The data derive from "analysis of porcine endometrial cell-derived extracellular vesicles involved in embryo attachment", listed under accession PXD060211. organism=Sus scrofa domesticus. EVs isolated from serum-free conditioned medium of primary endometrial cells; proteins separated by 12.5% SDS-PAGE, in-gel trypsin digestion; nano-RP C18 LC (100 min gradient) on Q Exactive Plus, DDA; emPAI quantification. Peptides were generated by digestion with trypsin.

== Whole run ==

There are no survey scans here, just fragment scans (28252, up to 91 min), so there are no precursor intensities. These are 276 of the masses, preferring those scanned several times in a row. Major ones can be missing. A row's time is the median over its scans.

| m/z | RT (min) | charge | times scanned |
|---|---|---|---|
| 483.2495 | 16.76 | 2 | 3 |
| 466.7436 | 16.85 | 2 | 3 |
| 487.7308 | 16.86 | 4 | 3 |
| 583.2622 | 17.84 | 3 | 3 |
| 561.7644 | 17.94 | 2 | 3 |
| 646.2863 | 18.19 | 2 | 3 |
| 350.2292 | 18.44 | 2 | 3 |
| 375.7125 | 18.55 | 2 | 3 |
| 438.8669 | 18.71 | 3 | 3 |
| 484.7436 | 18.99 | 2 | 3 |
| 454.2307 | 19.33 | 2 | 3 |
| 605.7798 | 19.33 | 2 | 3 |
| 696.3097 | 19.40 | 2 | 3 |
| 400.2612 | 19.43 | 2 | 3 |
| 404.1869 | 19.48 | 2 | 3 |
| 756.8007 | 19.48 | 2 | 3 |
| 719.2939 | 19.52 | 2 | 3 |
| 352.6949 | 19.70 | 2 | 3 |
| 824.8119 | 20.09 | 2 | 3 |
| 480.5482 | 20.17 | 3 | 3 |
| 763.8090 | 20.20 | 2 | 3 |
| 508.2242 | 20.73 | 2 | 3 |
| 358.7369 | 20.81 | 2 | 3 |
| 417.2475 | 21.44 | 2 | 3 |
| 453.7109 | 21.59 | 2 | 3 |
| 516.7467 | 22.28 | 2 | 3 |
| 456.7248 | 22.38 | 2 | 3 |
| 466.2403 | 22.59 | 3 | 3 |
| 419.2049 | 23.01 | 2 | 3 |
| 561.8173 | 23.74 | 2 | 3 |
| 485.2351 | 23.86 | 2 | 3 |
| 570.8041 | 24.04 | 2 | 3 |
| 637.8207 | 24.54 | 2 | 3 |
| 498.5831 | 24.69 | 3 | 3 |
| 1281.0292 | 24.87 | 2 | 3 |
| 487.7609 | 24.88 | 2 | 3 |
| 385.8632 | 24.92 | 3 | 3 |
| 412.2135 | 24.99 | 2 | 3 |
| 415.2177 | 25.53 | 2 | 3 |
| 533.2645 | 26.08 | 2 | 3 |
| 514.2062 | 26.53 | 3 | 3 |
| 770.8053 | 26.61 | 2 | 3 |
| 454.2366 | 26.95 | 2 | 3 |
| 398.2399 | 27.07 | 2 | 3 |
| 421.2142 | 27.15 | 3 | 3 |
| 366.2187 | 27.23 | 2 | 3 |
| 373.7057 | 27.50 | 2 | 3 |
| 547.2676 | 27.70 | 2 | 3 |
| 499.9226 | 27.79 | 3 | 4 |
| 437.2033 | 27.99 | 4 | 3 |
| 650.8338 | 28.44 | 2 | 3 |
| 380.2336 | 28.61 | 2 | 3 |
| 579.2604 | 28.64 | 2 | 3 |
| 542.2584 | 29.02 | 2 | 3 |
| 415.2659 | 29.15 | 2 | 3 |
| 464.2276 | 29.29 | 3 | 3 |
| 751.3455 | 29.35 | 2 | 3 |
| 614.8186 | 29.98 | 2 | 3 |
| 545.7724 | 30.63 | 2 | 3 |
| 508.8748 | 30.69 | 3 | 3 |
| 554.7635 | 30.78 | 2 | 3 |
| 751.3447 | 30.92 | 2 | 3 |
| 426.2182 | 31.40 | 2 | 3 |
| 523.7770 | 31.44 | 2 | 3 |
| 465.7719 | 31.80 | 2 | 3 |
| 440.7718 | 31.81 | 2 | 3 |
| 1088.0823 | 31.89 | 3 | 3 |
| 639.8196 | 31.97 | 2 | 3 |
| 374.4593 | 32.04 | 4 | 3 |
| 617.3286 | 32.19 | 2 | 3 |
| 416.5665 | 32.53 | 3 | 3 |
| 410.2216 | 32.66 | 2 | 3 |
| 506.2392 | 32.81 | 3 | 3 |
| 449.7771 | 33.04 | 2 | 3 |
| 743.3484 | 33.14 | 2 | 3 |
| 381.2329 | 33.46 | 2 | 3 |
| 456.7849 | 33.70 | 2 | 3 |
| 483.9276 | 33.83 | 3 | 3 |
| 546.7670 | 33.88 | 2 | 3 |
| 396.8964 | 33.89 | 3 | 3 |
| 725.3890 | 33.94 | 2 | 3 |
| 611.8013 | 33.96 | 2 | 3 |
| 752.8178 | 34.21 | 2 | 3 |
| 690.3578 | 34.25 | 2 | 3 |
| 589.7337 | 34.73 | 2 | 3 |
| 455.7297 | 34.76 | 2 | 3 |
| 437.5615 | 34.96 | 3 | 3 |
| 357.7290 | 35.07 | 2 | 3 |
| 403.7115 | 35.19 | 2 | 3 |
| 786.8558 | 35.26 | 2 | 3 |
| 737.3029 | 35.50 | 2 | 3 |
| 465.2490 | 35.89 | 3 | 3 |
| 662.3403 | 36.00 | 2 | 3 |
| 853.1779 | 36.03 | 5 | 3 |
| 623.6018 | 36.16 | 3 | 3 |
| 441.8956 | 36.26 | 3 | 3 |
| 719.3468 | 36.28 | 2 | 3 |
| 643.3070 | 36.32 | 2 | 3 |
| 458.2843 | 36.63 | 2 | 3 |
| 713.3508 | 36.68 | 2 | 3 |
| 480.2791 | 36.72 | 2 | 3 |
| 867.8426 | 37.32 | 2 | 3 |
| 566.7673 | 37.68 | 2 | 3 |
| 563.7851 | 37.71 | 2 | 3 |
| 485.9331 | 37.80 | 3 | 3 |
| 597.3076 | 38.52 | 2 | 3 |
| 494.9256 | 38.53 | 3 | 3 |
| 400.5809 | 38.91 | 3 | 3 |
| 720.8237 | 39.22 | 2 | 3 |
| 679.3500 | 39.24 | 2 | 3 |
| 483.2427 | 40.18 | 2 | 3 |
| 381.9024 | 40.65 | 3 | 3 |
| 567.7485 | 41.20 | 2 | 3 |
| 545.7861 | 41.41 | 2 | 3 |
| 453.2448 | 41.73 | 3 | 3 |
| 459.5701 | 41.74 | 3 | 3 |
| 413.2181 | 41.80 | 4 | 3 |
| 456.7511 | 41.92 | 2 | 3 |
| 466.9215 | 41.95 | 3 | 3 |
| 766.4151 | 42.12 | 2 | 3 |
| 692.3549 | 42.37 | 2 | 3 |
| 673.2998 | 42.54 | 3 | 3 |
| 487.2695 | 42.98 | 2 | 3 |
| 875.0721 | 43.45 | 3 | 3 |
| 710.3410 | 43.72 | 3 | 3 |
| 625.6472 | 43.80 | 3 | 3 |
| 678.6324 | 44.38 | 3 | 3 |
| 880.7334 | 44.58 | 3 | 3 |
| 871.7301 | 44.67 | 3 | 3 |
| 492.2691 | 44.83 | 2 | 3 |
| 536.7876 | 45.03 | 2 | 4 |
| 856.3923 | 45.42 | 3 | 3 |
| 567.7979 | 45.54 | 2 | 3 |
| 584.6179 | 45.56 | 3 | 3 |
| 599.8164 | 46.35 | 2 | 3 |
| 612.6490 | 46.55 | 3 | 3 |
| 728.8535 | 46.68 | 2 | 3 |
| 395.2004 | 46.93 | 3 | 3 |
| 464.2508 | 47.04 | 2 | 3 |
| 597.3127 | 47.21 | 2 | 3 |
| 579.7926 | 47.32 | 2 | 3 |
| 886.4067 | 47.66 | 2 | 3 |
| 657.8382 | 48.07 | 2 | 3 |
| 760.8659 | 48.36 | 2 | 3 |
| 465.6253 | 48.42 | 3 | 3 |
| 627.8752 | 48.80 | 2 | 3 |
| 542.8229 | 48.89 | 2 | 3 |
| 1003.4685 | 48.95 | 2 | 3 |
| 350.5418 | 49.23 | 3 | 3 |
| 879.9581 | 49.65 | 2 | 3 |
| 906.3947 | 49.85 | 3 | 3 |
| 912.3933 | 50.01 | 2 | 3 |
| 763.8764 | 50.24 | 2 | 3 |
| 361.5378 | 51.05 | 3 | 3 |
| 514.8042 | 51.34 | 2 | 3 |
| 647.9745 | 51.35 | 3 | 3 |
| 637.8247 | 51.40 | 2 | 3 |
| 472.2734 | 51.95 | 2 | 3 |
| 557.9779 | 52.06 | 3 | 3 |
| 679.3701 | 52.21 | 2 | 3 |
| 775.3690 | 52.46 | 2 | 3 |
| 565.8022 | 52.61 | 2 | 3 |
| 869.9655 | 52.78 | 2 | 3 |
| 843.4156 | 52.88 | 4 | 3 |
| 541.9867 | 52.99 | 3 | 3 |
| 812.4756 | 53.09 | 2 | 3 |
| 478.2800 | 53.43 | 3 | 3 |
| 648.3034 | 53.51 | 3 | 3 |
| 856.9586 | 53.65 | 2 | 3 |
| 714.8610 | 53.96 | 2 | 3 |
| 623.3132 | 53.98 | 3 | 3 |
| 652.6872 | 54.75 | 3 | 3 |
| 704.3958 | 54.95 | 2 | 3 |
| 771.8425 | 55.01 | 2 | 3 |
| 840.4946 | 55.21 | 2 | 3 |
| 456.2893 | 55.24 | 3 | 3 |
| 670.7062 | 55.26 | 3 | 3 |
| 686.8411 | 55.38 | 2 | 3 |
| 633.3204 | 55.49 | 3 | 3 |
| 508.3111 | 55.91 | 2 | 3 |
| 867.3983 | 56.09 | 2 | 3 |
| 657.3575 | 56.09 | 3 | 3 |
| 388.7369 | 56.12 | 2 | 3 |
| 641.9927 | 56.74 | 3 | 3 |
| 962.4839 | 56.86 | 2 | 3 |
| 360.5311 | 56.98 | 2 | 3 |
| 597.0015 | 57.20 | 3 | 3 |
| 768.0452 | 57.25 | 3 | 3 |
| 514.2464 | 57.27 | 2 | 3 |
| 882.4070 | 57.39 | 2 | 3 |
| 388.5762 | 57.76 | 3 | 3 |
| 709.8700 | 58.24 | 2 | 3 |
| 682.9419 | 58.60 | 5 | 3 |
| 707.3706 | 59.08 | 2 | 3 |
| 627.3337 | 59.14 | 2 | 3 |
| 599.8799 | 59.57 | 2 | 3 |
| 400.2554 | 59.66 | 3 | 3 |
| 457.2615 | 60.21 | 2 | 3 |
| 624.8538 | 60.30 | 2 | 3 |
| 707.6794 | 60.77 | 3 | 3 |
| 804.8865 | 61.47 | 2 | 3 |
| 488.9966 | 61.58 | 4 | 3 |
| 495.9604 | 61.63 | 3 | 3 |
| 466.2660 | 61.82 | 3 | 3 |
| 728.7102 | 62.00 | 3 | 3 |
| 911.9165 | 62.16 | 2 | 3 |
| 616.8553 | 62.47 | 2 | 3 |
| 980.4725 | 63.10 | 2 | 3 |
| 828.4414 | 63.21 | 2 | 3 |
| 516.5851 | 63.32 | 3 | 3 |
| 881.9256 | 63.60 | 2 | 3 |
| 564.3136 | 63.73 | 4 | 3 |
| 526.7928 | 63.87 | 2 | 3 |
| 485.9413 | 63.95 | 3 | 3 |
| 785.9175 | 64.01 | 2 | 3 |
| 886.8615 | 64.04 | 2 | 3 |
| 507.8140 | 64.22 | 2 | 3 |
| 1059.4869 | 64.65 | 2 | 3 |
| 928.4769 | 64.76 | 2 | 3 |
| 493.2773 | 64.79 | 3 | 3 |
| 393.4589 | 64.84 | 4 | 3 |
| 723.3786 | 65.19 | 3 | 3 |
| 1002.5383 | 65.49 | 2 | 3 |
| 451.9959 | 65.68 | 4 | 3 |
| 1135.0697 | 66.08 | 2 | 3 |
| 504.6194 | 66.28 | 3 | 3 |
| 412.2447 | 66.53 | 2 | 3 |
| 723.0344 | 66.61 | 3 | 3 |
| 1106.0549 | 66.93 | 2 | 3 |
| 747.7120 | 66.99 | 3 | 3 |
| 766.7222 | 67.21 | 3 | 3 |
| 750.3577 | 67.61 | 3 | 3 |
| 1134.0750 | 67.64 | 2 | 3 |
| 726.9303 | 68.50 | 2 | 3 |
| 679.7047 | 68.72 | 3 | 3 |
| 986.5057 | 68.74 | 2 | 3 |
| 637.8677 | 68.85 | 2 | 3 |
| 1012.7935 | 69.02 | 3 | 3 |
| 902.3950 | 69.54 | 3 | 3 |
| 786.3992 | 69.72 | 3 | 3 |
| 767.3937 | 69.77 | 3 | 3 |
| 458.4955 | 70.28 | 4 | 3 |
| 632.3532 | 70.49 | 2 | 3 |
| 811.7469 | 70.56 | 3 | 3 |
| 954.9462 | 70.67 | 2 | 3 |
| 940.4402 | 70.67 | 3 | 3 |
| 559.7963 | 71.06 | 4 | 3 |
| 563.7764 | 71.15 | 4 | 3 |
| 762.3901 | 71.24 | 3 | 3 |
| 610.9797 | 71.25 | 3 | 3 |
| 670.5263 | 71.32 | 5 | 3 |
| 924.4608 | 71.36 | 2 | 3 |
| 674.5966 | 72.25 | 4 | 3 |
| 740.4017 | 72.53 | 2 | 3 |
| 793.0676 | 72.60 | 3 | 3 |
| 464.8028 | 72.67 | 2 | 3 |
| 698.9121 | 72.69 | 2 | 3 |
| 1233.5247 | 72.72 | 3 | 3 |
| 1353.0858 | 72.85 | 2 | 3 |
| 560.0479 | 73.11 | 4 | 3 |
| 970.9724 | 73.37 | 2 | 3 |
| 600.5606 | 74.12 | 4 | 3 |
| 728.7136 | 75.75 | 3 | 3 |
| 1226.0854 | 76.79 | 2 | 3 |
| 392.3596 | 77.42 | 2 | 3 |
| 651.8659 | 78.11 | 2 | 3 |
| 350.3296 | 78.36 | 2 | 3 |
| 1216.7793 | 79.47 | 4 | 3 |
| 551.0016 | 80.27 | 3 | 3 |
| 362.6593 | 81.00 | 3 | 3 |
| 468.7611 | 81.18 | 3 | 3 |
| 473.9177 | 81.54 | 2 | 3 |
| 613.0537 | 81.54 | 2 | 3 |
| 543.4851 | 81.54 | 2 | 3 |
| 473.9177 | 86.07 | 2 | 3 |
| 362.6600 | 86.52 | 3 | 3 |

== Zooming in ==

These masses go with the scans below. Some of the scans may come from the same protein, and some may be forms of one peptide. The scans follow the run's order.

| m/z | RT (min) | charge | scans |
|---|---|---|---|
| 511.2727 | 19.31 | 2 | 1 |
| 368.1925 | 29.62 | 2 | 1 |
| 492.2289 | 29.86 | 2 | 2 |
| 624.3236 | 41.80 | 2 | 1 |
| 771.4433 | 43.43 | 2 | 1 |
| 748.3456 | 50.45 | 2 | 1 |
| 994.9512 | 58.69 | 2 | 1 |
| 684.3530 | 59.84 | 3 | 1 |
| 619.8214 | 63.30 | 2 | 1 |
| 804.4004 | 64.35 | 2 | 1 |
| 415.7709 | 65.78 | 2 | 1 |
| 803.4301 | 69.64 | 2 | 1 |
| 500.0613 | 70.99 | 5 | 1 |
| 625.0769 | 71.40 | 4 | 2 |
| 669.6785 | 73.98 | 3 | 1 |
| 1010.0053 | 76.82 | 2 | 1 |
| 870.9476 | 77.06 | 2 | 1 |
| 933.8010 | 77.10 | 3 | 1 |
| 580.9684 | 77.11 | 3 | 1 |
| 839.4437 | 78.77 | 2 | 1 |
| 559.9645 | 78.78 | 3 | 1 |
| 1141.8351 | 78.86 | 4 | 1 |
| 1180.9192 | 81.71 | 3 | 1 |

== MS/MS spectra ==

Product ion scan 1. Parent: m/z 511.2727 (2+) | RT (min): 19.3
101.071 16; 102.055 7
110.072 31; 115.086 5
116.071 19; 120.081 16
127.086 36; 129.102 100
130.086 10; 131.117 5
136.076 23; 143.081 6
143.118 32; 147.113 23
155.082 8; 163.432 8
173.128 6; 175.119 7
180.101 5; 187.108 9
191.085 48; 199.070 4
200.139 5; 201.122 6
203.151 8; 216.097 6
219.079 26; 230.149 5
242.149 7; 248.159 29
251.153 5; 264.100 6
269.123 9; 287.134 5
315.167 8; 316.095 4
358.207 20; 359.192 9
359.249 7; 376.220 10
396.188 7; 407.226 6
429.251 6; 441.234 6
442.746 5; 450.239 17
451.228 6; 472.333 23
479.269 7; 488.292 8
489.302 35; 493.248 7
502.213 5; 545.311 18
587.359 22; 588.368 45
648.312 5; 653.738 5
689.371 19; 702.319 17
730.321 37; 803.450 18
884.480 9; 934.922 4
Peptide call: M(+15.99)ANTVIQTK
Certainty: 0.99
Lower-ranked matches: n/a
Peaks accounted for: 101.07 -> Imm-Q; 129.10 -> y1-H2O; 130.09 -> y1-NH3; 147.11 -> y1; 155.08 -> b2-CH4SO; 191.09 -> a2; 219.08 -> b2; 230.15 -> y2-H2O; 248.16 -> y2; 269.12 -> b3-CH4SO; 287.13 -> internal ANT; 315.17 -> internal NTV; 316.10 -> b3-NH3; 358.21 -> y3-H2O; 359.19 -> y3-NH3; 376.22 -> y3; 479.27 -> precursor-CH4SO++; 489.30 -> y4; 588.37 -> y5; 803.45 -> y7

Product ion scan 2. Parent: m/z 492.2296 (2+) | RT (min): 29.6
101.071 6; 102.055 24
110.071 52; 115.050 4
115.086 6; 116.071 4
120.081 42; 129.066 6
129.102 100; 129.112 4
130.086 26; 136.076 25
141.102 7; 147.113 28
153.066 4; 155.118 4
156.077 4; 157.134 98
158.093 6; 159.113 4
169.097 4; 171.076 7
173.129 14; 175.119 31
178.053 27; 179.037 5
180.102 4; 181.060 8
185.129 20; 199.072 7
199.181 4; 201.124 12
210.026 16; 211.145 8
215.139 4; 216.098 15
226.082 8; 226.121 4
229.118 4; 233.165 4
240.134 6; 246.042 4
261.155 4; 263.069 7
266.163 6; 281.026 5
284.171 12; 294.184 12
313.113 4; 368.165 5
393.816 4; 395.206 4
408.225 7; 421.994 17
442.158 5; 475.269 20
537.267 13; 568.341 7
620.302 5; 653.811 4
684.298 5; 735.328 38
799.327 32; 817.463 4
Peptide call: ALDM(+15.99)ENFK
Certainty: 0.99
Lower-ranked matches: n/a
Peaks accounted for: 102.06 -> Imm-E; 120.08 -> Imm-F; 129.10 -> y1-H2O; 130.09 -> y1-NH3; 147.11 -> y1; 157.13 -> a2; 185.13 -> b2; 294.18 -> y2; 408.23 -> y3; 537.27 -> y4; 620.30 -> y5-CH4SO; 684.30 -> y5; 735.33 -> y6-CH4SO; 799.33 -> y6

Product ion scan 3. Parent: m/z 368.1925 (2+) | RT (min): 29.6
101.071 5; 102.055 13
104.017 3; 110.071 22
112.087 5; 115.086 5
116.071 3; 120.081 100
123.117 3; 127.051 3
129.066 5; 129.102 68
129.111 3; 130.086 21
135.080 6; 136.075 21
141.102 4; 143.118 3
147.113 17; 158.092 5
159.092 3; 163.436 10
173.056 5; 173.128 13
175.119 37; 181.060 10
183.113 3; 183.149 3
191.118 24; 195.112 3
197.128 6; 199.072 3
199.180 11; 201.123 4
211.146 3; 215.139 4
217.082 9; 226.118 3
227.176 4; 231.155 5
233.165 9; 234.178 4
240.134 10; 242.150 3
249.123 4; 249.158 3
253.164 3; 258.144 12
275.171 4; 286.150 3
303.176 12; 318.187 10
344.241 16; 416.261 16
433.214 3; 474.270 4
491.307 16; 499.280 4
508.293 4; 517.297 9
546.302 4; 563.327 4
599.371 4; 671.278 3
Peptide call: no peptide assigned

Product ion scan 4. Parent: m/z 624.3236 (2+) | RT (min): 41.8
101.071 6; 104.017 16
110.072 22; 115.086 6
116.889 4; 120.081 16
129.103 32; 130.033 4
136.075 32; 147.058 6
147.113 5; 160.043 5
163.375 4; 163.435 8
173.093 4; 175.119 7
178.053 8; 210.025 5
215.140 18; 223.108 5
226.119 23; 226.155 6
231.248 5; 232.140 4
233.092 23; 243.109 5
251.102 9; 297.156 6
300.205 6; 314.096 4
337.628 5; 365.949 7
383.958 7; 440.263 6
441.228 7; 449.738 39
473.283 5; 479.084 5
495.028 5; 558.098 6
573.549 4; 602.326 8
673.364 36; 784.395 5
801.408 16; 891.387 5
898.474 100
Peptide call: YSVPQAELQGR
Certainty: 0.99
Lower-ranked matches: n/a
Peaks accounted for: 101.07 -> Imm-Q; 136.08 -> Imm-Y; 175.12 -> y1; 223.11 -> a2; 226.12 -> internal PQ; 232.14 -> y2; 233.09 -> b2-H2O; 251.10 -> b2; 297.16 -> internal PQA; 441.23 -> y8-NH3++; 449.74 -> y8++; 473.28 -> y4; 602.33 -> y5; 673.36 -> y6; 784.40 -> y7-NH3; 898.47 -> y8

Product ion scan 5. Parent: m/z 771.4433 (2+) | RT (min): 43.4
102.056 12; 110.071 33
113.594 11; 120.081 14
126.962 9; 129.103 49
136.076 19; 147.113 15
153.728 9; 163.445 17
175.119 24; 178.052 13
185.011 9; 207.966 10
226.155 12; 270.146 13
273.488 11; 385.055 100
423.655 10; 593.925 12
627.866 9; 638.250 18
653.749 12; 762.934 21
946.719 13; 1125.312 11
Peptide call: no confident match

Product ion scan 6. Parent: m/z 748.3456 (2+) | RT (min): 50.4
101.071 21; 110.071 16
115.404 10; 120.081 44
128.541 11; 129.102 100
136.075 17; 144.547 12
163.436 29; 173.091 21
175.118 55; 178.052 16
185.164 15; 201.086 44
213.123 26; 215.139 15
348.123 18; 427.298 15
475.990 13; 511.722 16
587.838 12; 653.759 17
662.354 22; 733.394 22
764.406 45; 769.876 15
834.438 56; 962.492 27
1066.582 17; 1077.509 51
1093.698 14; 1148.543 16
Peptide call: AEM(+15.99)ADQTASWLTR
Certainty: 0.98
Lower-ranked matches: n/a
Peaks accounted for: 101.07 -> Imm-Q; 173.09 -> a2; 175.12 -> y1; 201.09 -> b2; 348.12 -> b3; 662.35 -> y5; 733.39 -> y6; 834.44 -> y7; 962.49 -> y8; 1077.51 -> y9; 1148.54 -> y10

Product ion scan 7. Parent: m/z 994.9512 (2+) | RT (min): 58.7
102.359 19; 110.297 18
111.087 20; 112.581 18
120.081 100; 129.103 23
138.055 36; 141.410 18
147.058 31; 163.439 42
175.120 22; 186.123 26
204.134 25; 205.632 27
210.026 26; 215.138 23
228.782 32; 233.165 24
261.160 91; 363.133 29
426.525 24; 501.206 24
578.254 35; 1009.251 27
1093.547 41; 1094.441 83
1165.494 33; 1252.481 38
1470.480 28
Peptide call: FLSTLC[+71.0371]SADVC[+71.0371]QC[+71.0371]AEGK isolated at M+1
Certainty: 0.85
Lower-ranked matches: something unlisted [0.15]
Peaks accounted for: 120.08 -> Imm-F; 129.10 -> y1-H2O; 186.12 -> y2-H2O; 204.13 -> y2; 233.17 -> a2; 261.16 -> b2; 578.25 -> y5; 1094.44 -> y9; 1165.49 -> y10

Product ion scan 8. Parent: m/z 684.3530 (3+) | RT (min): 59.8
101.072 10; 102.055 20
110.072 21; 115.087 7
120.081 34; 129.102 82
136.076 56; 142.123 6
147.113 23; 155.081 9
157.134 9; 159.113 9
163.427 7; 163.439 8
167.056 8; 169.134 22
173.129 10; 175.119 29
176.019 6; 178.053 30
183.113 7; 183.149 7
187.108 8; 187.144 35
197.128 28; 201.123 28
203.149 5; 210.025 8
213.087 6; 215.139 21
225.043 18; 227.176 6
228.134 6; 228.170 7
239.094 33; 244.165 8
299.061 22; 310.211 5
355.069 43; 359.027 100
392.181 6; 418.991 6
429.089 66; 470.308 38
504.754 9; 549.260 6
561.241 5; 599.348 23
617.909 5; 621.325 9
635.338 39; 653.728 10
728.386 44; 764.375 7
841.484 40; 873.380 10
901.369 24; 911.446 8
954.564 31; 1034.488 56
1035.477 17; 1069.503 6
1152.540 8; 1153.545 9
Peptide call: AW(+31.99)RDPNEPVLLEEPVVR
Certainty: 0.85
Lower-ranked matches: something unlisted [0.15]
Peaks accounted for: 102.06 -> Imm-E; 175.12 -> y1; 470.31 -> y4; 549.26 -> b9++; 561.24 -> b4; 599.35 -> y5; 728.39 -> y6; 841.48 -> y7; 873.38 -> a7; 901.37 -> b7; 954.56 -> y8

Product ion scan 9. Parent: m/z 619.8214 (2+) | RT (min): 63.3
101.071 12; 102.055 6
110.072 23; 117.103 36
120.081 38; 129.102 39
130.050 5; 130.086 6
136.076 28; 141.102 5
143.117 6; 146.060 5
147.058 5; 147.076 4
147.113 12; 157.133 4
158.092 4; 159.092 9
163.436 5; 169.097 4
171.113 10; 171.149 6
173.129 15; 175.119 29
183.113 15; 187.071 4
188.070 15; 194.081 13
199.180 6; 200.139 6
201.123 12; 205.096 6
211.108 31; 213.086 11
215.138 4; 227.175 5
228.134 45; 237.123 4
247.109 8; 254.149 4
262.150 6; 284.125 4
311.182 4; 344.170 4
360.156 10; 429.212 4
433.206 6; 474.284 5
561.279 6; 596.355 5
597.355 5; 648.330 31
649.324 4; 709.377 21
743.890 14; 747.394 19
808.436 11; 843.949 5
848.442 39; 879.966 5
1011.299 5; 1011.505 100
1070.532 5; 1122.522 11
Peptide call: VQYTVC[+71.0371]IWR
Certainty: 0.90
Lower-ranked matches: n/a
Peaks accounted for: 101.07 -> Imm-Q; 136.08 -> Imm-Y; 158.09 -> y1-NH3; 159.09 -> Imm-W; 173.13 -> internal TV-CO; 175.12 -> y1; 183.11 -> internal TV-H2O; 200.14 -> a2; 201.12 -> internal TV; 211.11 -> b2-NH3; 228.13 -> b2; 344.17 -> y2-NH3; 474.28 -> y3; 561.28 -> y8-H2O++; 648.33 -> y4; 747.39 -> y5; 848.44 -> y6; 1011.51 -> y7

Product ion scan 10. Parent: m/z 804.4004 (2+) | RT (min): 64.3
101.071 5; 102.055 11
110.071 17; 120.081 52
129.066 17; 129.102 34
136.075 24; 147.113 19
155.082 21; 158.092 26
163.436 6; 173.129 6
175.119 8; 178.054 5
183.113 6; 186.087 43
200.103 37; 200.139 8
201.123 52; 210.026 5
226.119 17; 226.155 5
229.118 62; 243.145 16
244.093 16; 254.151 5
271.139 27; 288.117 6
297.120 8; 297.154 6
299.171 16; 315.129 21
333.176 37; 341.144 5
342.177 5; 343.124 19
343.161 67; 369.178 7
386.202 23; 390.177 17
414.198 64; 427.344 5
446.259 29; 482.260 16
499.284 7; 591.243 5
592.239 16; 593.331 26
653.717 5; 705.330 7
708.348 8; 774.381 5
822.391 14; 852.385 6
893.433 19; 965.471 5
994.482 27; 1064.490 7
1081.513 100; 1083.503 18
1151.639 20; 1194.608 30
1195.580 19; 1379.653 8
Peptide call: VENAISTANDFLGEK
Certainty: 0.99
Lower-ranked matches: n/a
Peaks accounted for: 102.06 -> Imm-E; 120.08 -> Imm-F; 129.10 -> y1-H2O; 147.11 -> y1; 158.09 -> internal NA-CO; 186.09 -> internal NA; 201.12 -> a2; 229.12 -> b2; 244.09 -> internal EN; 297.12 -> internal ENA-H2O; 299.17 -> internal NAI; 315.13 -> internal ENA; 333.18 -> y3; 343.16 -> b3; 386.20 -> a4; 414.20 -> b4; 446.26 -> y4; 593.33 -> y5; 708.35 -> y6; 822.39 -> y7; 893.43 -> y8; 994.48 -> y9; 1064.49 -> y10-NH3; 1081.51 -> y10; 1194.61 -> y11

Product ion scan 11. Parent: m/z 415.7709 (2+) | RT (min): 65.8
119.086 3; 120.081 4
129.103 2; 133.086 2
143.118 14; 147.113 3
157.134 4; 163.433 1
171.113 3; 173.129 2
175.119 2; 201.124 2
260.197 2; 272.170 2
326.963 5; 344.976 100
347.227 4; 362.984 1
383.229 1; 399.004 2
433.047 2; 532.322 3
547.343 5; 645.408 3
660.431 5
Peptide call: GLLSLSLK
Certainty: 0.98
Lower-ranked matches: n/a
Peaks accounted for: 129.10 -> y1-H2O; 143.12 -> a2; 147.11 -> y1; 171.11 -> b2; 260.20 -> y2; 347.23 -> y3; 547.34 -> y5; 660.43 -> y6

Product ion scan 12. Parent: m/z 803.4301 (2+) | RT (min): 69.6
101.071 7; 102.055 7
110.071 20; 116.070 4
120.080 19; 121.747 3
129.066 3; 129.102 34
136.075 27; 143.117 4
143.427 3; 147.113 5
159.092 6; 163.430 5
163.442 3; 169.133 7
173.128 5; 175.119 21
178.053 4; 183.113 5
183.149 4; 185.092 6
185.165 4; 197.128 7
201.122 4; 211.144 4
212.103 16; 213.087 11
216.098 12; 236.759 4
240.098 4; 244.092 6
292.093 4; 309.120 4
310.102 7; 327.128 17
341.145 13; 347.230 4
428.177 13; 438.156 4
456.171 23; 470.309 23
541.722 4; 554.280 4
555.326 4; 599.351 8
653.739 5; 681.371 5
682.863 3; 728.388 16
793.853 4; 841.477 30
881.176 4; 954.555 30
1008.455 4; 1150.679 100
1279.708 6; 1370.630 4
Compared with scan 8, the neutral mass is about 445.19 Da lighter. The peaks in common include that scan's y1, y4, y5, y6, y7 and y8. Shifted by that mass: scan 8's b7 to 456.17 (b4 here).
Peptide call: DPNEPVLLEEPVVR
Certainty: 0.99
Lower-ranked matches: n/a
Peaks accounted for: 102.06 -> Imm-E; 169.13 -> internal PV-CO; 175.12 -> y1; 185.09 -> a2; 197.13 -> internal PV; 212.10 -> internal PN; 213.09 -> b2; 216.10 -> internal NE-CO; 244.09 -> internal NE; 309.12 -> b3-H2O; 310.10 -> b3-NH3; 327.13 -> b3; 341.15 -> internal PNE; 428.18 -> a4; 438.16 -> b4-H2O; 456.17 -> b4; 470.31 -> y4; 599.35 -> y5; 728.39 -> y6; 841.48 -> y7; 954.56 -> y8; 1150.68 -> y10; 1279.71 -> y11

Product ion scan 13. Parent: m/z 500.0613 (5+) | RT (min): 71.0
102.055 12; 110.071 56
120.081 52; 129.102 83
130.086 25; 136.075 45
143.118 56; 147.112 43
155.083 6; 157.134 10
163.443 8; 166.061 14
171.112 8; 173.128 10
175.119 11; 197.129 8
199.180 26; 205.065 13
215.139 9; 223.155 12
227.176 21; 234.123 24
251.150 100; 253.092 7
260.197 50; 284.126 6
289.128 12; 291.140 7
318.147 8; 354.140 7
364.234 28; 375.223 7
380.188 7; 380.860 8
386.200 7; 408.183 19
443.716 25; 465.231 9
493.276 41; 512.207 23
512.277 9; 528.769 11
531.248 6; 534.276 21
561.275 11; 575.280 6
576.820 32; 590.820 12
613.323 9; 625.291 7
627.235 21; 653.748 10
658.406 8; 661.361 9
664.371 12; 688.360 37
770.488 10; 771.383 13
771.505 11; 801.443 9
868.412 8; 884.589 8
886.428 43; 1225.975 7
Peptide call: LHLEPGKEYLIM(+15.99)GLDGTTHDLK
Certainty: 0.99
Lower-ranked matches: n/a
Peaks accounted for: 102.06 -> Imm-E; 110.07 -> Imm-H; 129.10 -> y1-H2O; 130.09 -> y1-NH3; 136.08 -> Imm-Y; 143.12 -> internal GL-CO; 147.11 -> y1; 155.08 -> internal PG; 171.11 -> internal GL; 199.18 -> internal LI-CO; 205.07 -> internal M(+15.99)G; 223.16 -> a2; 227.18 -> internal LI; 251.15 -> b2; 253.09 -> internal HD; 260.20 -> y2; 284.13 -> internal EPG; 318.15 -> internal IM(+15.99)G; 354.14 -> internal THD; 364.23 -> b3; 375.22 -> y3; 386.20 -> y7++; 443.72 -> y8++; 493.28 -> b4; 512.28 -> y4; 528.77 -> y10++; 534.28 -> b9++; 575.28 -> internal PGKEY; 590.82 -> b10++; 613.32 -> y5; 688.36 -> internal PGKEYL; 868.41 -> y8-H2O; 886.43 -> y8

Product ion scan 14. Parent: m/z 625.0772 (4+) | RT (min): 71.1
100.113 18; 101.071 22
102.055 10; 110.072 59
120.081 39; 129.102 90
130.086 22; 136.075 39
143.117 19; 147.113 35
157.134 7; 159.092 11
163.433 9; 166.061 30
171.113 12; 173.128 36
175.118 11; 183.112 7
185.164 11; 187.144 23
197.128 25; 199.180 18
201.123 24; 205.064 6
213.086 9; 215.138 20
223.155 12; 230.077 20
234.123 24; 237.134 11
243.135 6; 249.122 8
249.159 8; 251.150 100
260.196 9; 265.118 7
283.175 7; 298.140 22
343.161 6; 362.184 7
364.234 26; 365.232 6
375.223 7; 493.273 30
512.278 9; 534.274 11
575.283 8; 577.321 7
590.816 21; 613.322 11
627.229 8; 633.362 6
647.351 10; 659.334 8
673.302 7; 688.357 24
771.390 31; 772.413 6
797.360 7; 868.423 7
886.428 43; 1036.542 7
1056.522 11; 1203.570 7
Peptide call: LHLEPGKEYLIM(+15.99)GLDGTTHDLK isolated at M+1
Certainty: 0.99
Lower-ranked matches: n/a
Peaks accounted for: 102.06 -> Imm-E; 110.07 -> Imm-H; 129.10 -> y1-H2O; 130.09 -> y1-NH3; 136.08 -> Imm-Y; 143.12 -> internal GL-CO; 147.11 -> y1; 171.11 -> internal GL; 205.06 -> internal M(+15.99)G; 215.14 -> internal LE-CO; 223.16 -> a2; 243.14 -> internal LE; 251.15 -> b2; 260.20 -> y2; 283.18 -> internal PGK; 343.16 -> internal GLDG; 364.23 -> b3; 375.22 -> y3; 493.27 -> b4; 512.28 -> y4; 534.27 -> b9++; 575.28 -> internal PGKEY; 590.82 -> b10++; 613.32 -> y5; 647.35 -> b6; 771.39 -> y7; 868.42 -> y8-H2O; 886.43 -> y8; 1056.52 -> y10; 1203.57 -> y11

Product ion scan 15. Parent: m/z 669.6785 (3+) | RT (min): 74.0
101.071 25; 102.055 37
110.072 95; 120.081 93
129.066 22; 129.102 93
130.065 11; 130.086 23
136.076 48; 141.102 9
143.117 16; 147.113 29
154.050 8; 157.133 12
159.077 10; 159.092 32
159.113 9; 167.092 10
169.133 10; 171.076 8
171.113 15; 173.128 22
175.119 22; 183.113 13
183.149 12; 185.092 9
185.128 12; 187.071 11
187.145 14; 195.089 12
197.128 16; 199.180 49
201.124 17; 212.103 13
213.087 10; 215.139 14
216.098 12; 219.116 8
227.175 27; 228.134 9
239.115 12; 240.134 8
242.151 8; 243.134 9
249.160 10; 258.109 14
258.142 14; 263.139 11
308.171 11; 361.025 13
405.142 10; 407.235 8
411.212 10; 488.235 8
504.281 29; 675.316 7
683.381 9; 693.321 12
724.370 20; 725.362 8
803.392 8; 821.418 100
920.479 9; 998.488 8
Peptide call: AGEM(+15.99)VYIIGHVPPGFFEK
Certainty: 0.90
Lower-ranked matches: n/a
Peaks accounted for: 101.07 -> a2; 102.06 -> Imm-E; 110.07 -> Imm-H; 120.08 -> Imm-F; 129.07 -> b2; 129.10 -> y1-H2O; 130.09 -> y1-NH3; 136.08 -> Imm-Y; 143.12 -> internal IG-CO; 147.11 -> y1; 159.08 -> internal GE-CO; 167.09 -> internal GH-CO; 169.13 -> internal VP-CO; 171.11 -> internal IG; 187.07 -> internal GE; 195.09 -> internal GH; 197.13 -> internal VP; 199.18 -> internal II-CO; 227.18 -> internal II; 258.11 -> b3; 258.14 -> y2-H2O; 263.14 -> internal VY; 308.17 -> internal IGH; 405.14 -> b4; 411.21 -> y7++; 675.32 -> internal PPGFFE; 724.37 -> y6; 821.42 -> y7; 920.48 -> y8

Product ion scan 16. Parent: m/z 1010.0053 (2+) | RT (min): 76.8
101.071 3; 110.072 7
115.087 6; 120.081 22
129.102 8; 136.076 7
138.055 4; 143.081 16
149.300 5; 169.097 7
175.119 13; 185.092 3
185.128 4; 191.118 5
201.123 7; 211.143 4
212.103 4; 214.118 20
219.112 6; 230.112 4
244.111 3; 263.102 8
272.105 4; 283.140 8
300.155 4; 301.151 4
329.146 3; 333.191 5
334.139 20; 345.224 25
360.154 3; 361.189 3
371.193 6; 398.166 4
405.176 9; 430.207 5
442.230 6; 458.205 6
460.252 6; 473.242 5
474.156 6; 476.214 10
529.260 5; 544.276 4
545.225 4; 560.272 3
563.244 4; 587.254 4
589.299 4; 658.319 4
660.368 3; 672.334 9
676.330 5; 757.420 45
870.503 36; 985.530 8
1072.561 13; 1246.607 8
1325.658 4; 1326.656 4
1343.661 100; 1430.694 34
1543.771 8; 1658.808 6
Peptide call: AAAFDLSPC[+71.0371]SDLPSLDAVR
Certainty: 0.90
Lower-ranked matches: n/a
Peaks accounted for: 115.09 -> a2; 120.08 -> Imm-F; 143.08 -> b2; 175.12 -> y1; 185.09 -> internal SP; 191.12 -> internal AF-CO; 201.12 -> internal LS; 211.14 -> internal LP; 214.12 -> b3; 219.11 -> internal AF; 244.11 -> internal PC[+71.0371]-CO; 263.10 -> internal FD; 272.11 -> internal PC[+71.0371]; 300.16 -> internal LDA; 333.19 -> a4; 334.14 -> internal AFD; 345.22 -> y3; 361.19 -> b4; 405.18 -> internal AAFD; 458.21 -> b5-H2O; 460.25 -> y4; 476.21 -> b5; 589.30 -> b6; 658.32 -> b7-H2O; 660.37 -> y6; 672.33 -> y12++; 676.33 -> b7; 757.42 -> y7; 870.50 -> y8; 985.53 -> y9; 1072.56 -> y10; 1246.61 -> y11; 1325.66 -> y12-H2O; 1326.66 -> y12-H2O isotope; 1343.66 -> y12; 1430.69 -> y13; 1543.77 -> y14; 1658.81 -> y15

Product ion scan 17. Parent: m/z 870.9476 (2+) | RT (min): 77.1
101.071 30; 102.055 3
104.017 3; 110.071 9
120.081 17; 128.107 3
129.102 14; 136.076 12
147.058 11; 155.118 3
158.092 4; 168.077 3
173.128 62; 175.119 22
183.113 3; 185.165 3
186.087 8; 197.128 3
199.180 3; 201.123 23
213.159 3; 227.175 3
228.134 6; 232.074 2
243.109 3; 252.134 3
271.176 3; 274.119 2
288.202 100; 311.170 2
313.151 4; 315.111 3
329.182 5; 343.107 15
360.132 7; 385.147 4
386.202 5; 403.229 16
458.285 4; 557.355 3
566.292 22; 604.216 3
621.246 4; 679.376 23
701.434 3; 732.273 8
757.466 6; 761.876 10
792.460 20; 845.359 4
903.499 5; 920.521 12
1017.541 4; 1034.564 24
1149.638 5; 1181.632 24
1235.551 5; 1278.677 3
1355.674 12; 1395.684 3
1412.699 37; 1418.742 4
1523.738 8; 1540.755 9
Peptide call: TVQGC[+71.0371]FNQLLYDIR
Certainty: 0.90
Lower-ranked matches: n/a
Peaks accounted for: 101.07 -> Imm-Q; 120.08 -> Imm-F; 136.08 -> Imm-Y; 158.09 -> y1-NH3; 173.13 -> a2; 175.12 -> y1; 183.11 -> b2-H2O; 186.09 -> internal QG; 199.18 -> internal LL-CO; 201.12 -> b2; 227.18 -> internal LL; 228.13 -> internal VQ; 232.07 -> internal GC[+71.0371]; 243.11 -> internal NQ; 271.18 -> y2-NH3; 288.20 -> y2; 311.17 -> b3-H2O; 329.18 -> b3; 360.13 -> internal QGC[+71.0371]; 386.20 -> b4; 403.23 -> y3; 566.29 -> y4; 679.38 -> y5; 761.88 -> y12-H2O++; 792.46 -> y6; 903.50 -> y7-NH3; 920.52 -> y7; 1017.54 -> y8-NH3; 1034.56 -> y8; 1181.63 -> y9; 1355.67 -> y10; 1412.70 -> y11; 1523.74 -> y12-NH3; 1540.76 -> y12

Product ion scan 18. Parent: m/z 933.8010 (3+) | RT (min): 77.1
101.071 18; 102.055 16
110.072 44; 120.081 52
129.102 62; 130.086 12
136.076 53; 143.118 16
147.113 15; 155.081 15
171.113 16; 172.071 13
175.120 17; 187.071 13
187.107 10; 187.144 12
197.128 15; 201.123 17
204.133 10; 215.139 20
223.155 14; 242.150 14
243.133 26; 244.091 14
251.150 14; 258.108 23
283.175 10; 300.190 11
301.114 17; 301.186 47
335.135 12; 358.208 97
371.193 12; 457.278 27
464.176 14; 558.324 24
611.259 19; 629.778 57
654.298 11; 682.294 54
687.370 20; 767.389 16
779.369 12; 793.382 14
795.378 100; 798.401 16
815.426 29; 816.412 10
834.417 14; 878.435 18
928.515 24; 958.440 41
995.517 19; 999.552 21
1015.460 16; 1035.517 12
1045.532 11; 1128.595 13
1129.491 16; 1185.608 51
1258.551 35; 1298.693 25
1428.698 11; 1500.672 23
Peptide call: HIDC[+71.0371]AAIYGNELEIGEALQETVGPGK isolated at M+1
Certainty: 0.90
Lower-ranked matches: n/a
Peaks accounted for: 101.07 -> Imm-Q; 102.06 -> Imm-E; 110.07 -> Imm-H; 129.10 -> y1-H2O; 130.09 -> y1-NH3; 136.08 -> Imm-Y; 143.12 -> internal IG-CO; 147.11 -> y1; 155.08 -> internal GP; 171.11 -> internal IG; 172.07 -> internal GN; 187.07 -> internal GE; 187.11 -> y2-NH3; 201.12 -> internal TV; 204.13 -> y2; 215.14 -> internal EL-CO; 223.16 -> a2; 242.15 -> internal LQ; 243.13 -> internal EL; 244.09 -> internal NE; 251.15 -> b2; 258.11 -> internal QE; 283.18 -> y3-H2O; 301.11 -> internal GNE; 301.19 -> y3; 335.14 -> internal YGN; 358.21 -> y4; 371.19 -> internal LQE; 457.28 -> y5; 464.18 -> internal YGNE; 558.32 -> y6; 611.26 -> b5; 629.78 -> b11++; 654.30 -> a6; 682.29 -> b6; 687.37 -> y7; 767.39 -> a7; 795.38 -> b7; 798.40 -> y8-NH3; 815.43 -> y8; 928.52 -> y9; 958.44 -> b8; 999.55 -> y10; 1015.46 -> b9; 1128.60 -> y11; 1129.49 -> b10; 1185.61 -> y12; 1258.55 -> b11; 1298.69 -> y13; 1500.67 -> b13

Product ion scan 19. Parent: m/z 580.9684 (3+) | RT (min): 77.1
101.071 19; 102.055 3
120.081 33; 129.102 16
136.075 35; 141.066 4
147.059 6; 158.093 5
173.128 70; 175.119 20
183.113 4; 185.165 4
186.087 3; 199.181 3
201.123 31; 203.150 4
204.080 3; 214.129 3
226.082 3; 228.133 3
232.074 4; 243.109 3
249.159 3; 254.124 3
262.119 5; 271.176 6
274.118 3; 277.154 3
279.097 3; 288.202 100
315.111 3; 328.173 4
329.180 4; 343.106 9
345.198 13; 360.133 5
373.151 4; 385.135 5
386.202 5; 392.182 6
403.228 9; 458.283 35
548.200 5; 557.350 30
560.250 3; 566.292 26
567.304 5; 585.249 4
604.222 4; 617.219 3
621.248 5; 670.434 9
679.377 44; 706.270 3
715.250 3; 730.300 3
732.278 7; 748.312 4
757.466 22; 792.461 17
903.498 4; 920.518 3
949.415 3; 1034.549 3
Same neutral mass as scan 17, in a different charge state and at about the same time. Recurring here: that scan's b4, y1, y2, y3, y4, y5, y6 and y7.
Peptide call: TVQGC[+71.0371]FNQLLYDIR
Certainty: 0.90
Lower-ranked matches: n/a
Peaks accounted for: 101.07 -> Imm-Q; 120.08 -> Imm-F; 136.08 -> Imm-Y; 158.09 -> y1-NH3; 173.13 -> a2; 175.12 -> y1; 183.11 -> b2-H2O; 186.09 -> internal QG; 201.12 -> b2; 204.08 -> internal GC[+71.0371]-CO; 228.13 -> internal VQ; 232.07 -> internal GC[+71.0371]; 243.11 -> internal NQ; 249.16 -> internal LY-CO; 262.12 -> internal FN; 271.18 -> y2-NH3; 277.15 -> internal LY; 279.10 -> internal YD; 288.20 -> y2; 329.18 -> b3; 360.13 -> internal QGC[+71.0371]; 386.20 -> b4; 392.18 -> internal LYD; 403.23 -> y3; 560.25 -> b5; 566.29 -> y4; 679.38 -> y5; 792.46 -> y6; 903.50 -> y7-NH3; 920.52 -> y7; 949.42 -> b8

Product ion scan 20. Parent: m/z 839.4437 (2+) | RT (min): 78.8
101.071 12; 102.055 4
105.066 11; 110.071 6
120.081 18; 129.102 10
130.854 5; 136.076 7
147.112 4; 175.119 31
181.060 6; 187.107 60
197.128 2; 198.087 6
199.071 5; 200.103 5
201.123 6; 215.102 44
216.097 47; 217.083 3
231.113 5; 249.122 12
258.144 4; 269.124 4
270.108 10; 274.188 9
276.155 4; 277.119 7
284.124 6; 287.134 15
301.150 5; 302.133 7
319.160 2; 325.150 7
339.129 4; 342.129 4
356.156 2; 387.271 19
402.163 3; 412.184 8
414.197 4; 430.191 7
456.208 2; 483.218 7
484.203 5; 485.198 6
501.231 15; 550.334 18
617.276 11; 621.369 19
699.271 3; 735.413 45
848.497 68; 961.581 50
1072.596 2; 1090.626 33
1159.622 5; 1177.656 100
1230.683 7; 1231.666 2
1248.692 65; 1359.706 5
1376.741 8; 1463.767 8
Peptide call: DVSQASEILNAYLVR
Certainty: 0.99
Lower-ranked matches: n/a
Peaks accounted for: 101.07 -> Imm-Q; 102.06 -> Imm-E; 136.08 -> Imm-Y; 175.12 -> y1; 187.11 -> a2; 198.09 -> internal SQ-H2O; 199.07 -> internal SE-H2O; 200.10 -> internal QA; 215.10 -> b2; 216.10 -> internal SQ; 217.08 -> internal SE; 269.12 -> internal SQA-H2O; 274.19 -> y2; 284.12 -> b3-H2O; 287.13 -> internal SQA; 302.13 -> b3; 387.27 -> y3; 412.18 -> b4-H2O; 430.19 -> b4; 483.22 -> b5-H2O; 484.20 -> b5-NH3; 501.23 -> b5; 550.33 -> y4; 621.37 -> y5; 735.41 -> y6; 848.50 -> y7; 961.58 -> y8; 1090.63 -> y9; 1177.66 -> y10; 1230.68 -> y11-H2O; 1231.67 -> y11-NH3; 1248.69 -> y11; 1376.74 -> y12

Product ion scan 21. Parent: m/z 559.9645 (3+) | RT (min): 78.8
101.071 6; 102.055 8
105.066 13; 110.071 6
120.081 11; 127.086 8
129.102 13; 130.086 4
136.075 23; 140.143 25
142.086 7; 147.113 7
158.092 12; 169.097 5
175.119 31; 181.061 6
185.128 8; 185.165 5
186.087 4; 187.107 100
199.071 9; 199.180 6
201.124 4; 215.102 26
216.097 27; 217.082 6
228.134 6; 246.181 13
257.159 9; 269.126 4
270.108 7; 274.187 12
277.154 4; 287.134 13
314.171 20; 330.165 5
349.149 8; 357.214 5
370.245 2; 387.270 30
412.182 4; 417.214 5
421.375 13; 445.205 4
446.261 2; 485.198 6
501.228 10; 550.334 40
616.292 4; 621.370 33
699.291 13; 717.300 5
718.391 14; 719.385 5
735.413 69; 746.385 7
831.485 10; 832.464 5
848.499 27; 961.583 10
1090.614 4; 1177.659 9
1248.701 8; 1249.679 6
The same neutral mass as scan 20, at another charge and at about the same time. Shared peaks include scan 20's y4, y5, y6, y7, y8, y9, y10 and y11.
Peptide call: DVSQASEILNAYLVR
Certainty: 0.99
Lower-ranked matches: n/a
Peaks accounted for: 101.07 -> Imm-Q; 102.06 -> Imm-E; 136.08 -> Imm-Y; 158.09 -> y1-NH3; 175.12 -> y1; 186.09 -> internal NA; 187.11 -> a2; 199.07 -> internal SE-H2O; 215.10 -> b2; 216.10 -> internal SQ; 217.08 -> internal SE; 228.13 -> internal LN; 257.16 -> y2-NH3; 269.13 -> internal SQA-H2O; 274.19 -> y2; 277.15 -> internal YL; 287.13 -> internal SQA; 330.17 -> internal SEI; 349.15 -> internal NAY; 370.25 -> y3-NH3; 387.27 -> y3; 412.18 -> b4-H2O; 501.23 -> b5; 550.33 -> y4; 621.37 -> y5; 699.29 -> b7-H2O; 717.30 -> b7; 718.39 -> y6-NH3; 735.41 -> y6; 848.50 -> y7; 961.58 -> y8; 1090.61 -> y9; 1177.66 -> y10; 1248.70 -> y11

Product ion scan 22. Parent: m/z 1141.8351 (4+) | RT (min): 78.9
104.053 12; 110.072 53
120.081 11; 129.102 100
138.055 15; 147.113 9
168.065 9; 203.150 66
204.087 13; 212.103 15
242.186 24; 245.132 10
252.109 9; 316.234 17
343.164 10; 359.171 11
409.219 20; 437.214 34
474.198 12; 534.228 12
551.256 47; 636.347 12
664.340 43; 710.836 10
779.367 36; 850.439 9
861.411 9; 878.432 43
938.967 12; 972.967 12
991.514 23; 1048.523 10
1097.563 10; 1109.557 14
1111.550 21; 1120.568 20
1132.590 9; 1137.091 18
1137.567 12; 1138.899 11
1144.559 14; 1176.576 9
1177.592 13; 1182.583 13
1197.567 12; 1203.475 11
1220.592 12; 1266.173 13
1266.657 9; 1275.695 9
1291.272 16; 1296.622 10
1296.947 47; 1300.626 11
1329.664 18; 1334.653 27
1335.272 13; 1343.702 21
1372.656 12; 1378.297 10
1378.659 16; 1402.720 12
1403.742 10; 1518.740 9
Peptide call: not identified

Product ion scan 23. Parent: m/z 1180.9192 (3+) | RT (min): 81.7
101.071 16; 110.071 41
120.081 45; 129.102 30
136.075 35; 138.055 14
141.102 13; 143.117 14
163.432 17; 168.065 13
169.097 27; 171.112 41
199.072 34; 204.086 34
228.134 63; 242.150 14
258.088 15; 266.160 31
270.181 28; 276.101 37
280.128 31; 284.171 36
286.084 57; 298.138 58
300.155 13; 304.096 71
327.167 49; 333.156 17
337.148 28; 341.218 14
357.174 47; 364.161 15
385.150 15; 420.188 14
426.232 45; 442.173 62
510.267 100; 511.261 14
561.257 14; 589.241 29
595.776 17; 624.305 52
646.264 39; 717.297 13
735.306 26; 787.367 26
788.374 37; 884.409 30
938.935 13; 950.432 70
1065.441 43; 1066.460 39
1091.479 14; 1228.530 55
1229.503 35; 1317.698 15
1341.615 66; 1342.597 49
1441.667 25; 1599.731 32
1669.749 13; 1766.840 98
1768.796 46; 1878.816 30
Peptide call: EC[+71.0371]VGFGAVQEVAIGLVQPASAVLYDYYNPEHK isolated at M+3
Certainty: 0.85
Lower-ranked matches: something unlisted [0.15]
Peaks accounted for: 101.07 -> Imm-Q; 110.07 -> Imm-H; 120.08 -> Imm-F; 129.10 -> y1-H2O; 136.08 -> Imm-Y; 141.10 -> internal PA-CO; 143.12 -> internal AV-CO; 169.10 -> internal PA; 171.11 -> internal AV; 228.13 -> internal VQ; 242.15 -> internal AIG; 266.16 -> y2-H2O; 270.18 -> internal GLV; 276.10 -> a2; 284.17 -> y2; 286.08 -> b2-H2O; 300.16 -> internal EVA; 304.10 -> b2; 327.17 -> internal PASA; 333.16 -> internal GFGA; 341.22 -> internal LVQ; 357.17 -> internal VQE; 364.16 -> internal PEH; 385.15 -> b3-H2O; 426.23 -> internal PASAV; 442.17 -> b4-H2O; 510.27 -> y4; 589.24 -> b5-H2O; 624.31 -> y5; 646.26 -> b6-H2O; 717.30 -> b7-H2O; 735.31 -> b7; 787.37 -> y6; 788.37 -> y6 isotope; 938.94 -> y16-H2O++; 950.43 -> y7; 1091.48 -> b10; 1228.53 -> y9; 1341.62 -> y10; 1766.84 -> y15

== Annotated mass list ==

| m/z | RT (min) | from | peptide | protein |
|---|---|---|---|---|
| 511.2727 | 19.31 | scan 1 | M(+15.99)ANTVIQTK | ITIH2 |
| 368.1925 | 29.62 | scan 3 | unknown | - |
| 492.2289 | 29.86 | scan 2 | ALDM(+15.99)ENFK | ITIH2 |
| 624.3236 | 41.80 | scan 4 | YSVPQAELQGR | SYTL1 |
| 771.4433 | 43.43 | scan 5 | unknown | - |
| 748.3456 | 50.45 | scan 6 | AEM(+15.99)ADQTASWLTR | C4a anaphylatoxin (A0A8D1JAI8) |
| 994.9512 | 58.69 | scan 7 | FLSTLC[+71.0371]SADVC[+71.0371]QC[+71.0371]AEGK isolated at M+1 | C4a anaphylatoxin (A0A8D1JAI8) |
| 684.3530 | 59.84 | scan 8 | AW(+31.99)RDPNEPVLLEEPVVR | a variant or close relative of AKR1A1 |
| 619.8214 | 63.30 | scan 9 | VQYTVC[+71.0371]IWR | C4a anaphylatoxin (A0A8D1JAI8) |
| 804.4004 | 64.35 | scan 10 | VENAISTANDFLGEK | C4a anaphylatoxin (A0A8D1JAI8) |
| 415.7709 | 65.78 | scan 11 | GLLSLSLK | SYTL1 |
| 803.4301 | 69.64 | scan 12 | DPNEPVLLEEPVVR | a variant or close relative of AKR1A1 |
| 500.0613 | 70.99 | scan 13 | LHLEPGKEYLIM(+15.99)GLDGTTHDLK | C4a anaphylatoxin (A0A8D1JAI8) |
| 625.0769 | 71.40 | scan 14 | LHLEPGKEYLIM(+15.99)GLDGTTHDLK isolated at M+1 | C4a anaphylatoxin (A0A8D1JAI8) |
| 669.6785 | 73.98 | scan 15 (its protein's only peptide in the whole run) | AGEM(+15.99)VYIIGHVPPGFFEK | Acid sphingomyelinase-like phosphodiesterase (A0A480YIE4) (rests on one peptide) |
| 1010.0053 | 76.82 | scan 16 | AAAFDLSPC[+71.0371]SDLPSLDAVR | Uroplakin-3a isoform 1 (A0A480H9C8) |
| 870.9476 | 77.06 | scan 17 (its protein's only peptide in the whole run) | TVQGC[+71.0371]FNQLLYDIR | Tetraspanin-1 (A0A8D1JIX7) (rests on one peptide) |
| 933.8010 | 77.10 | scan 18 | HIDC[+71.0371]AAIYGNELEIGEALQETVGPGK isolated at M+1 | AKR1A1 |
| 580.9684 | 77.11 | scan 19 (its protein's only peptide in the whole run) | TVQGC[+71.0371]FNQLLYDIR | Tetraspanin-1 (A0A8D1JIX7) (rests on one peptide) |
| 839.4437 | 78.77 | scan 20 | DVSQASEILNAYLVR | Uroplakin-3a isoform 1 (A0A480H9C8) |
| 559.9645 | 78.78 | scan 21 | DVSQASEILNAYLVR | Uroplakin-3a isoform 1 (A0A480H9C8) |
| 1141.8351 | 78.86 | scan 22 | unknown | - |
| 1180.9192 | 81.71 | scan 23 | EC[+71.0371]VGFGAVQEVAIGLVQPASAVLYDYYNPEHK isolated at M+3 | C4a anaphylatoxin (A0A8D1JAI8) |

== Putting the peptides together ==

- Scans 1 and 2: 2 peptides of Inter-alpha-trypsin inhibitor heavy chain H2 (ITIH2, O02668). These scans cover residues 74-82 and 148-155 of its 935 residues.
- Scans 4 and 11: 2 peptides of Synaptotagmin-like protein 1 (SYTL1, A0A8D1BGB7). These scans cover residues 376-386 and 440-447 of its 602 residues.
- Scans 6, 7, 9, 10, 13, 14 and 23: 6 peptides of C4a anaphylatoxin (A0A8D1JAI8). These scans cover residues 1165-1179, 1276-1288, 1463-1471, 1581-1612, 1625-1641 and 1722-1743 of its 1791 residues.
- Scans 8, 12 and 18: 3 peptides of Aldo-keto reductase family 1 member A1 (AKR1A1, P50578) or of its close relatives.
- Scans 16, 20 and 21: 2 peptides of Uroplakin-3a isoform 1 (A0A480H9C8). These scans cover residues 102-135 of its 285 residues.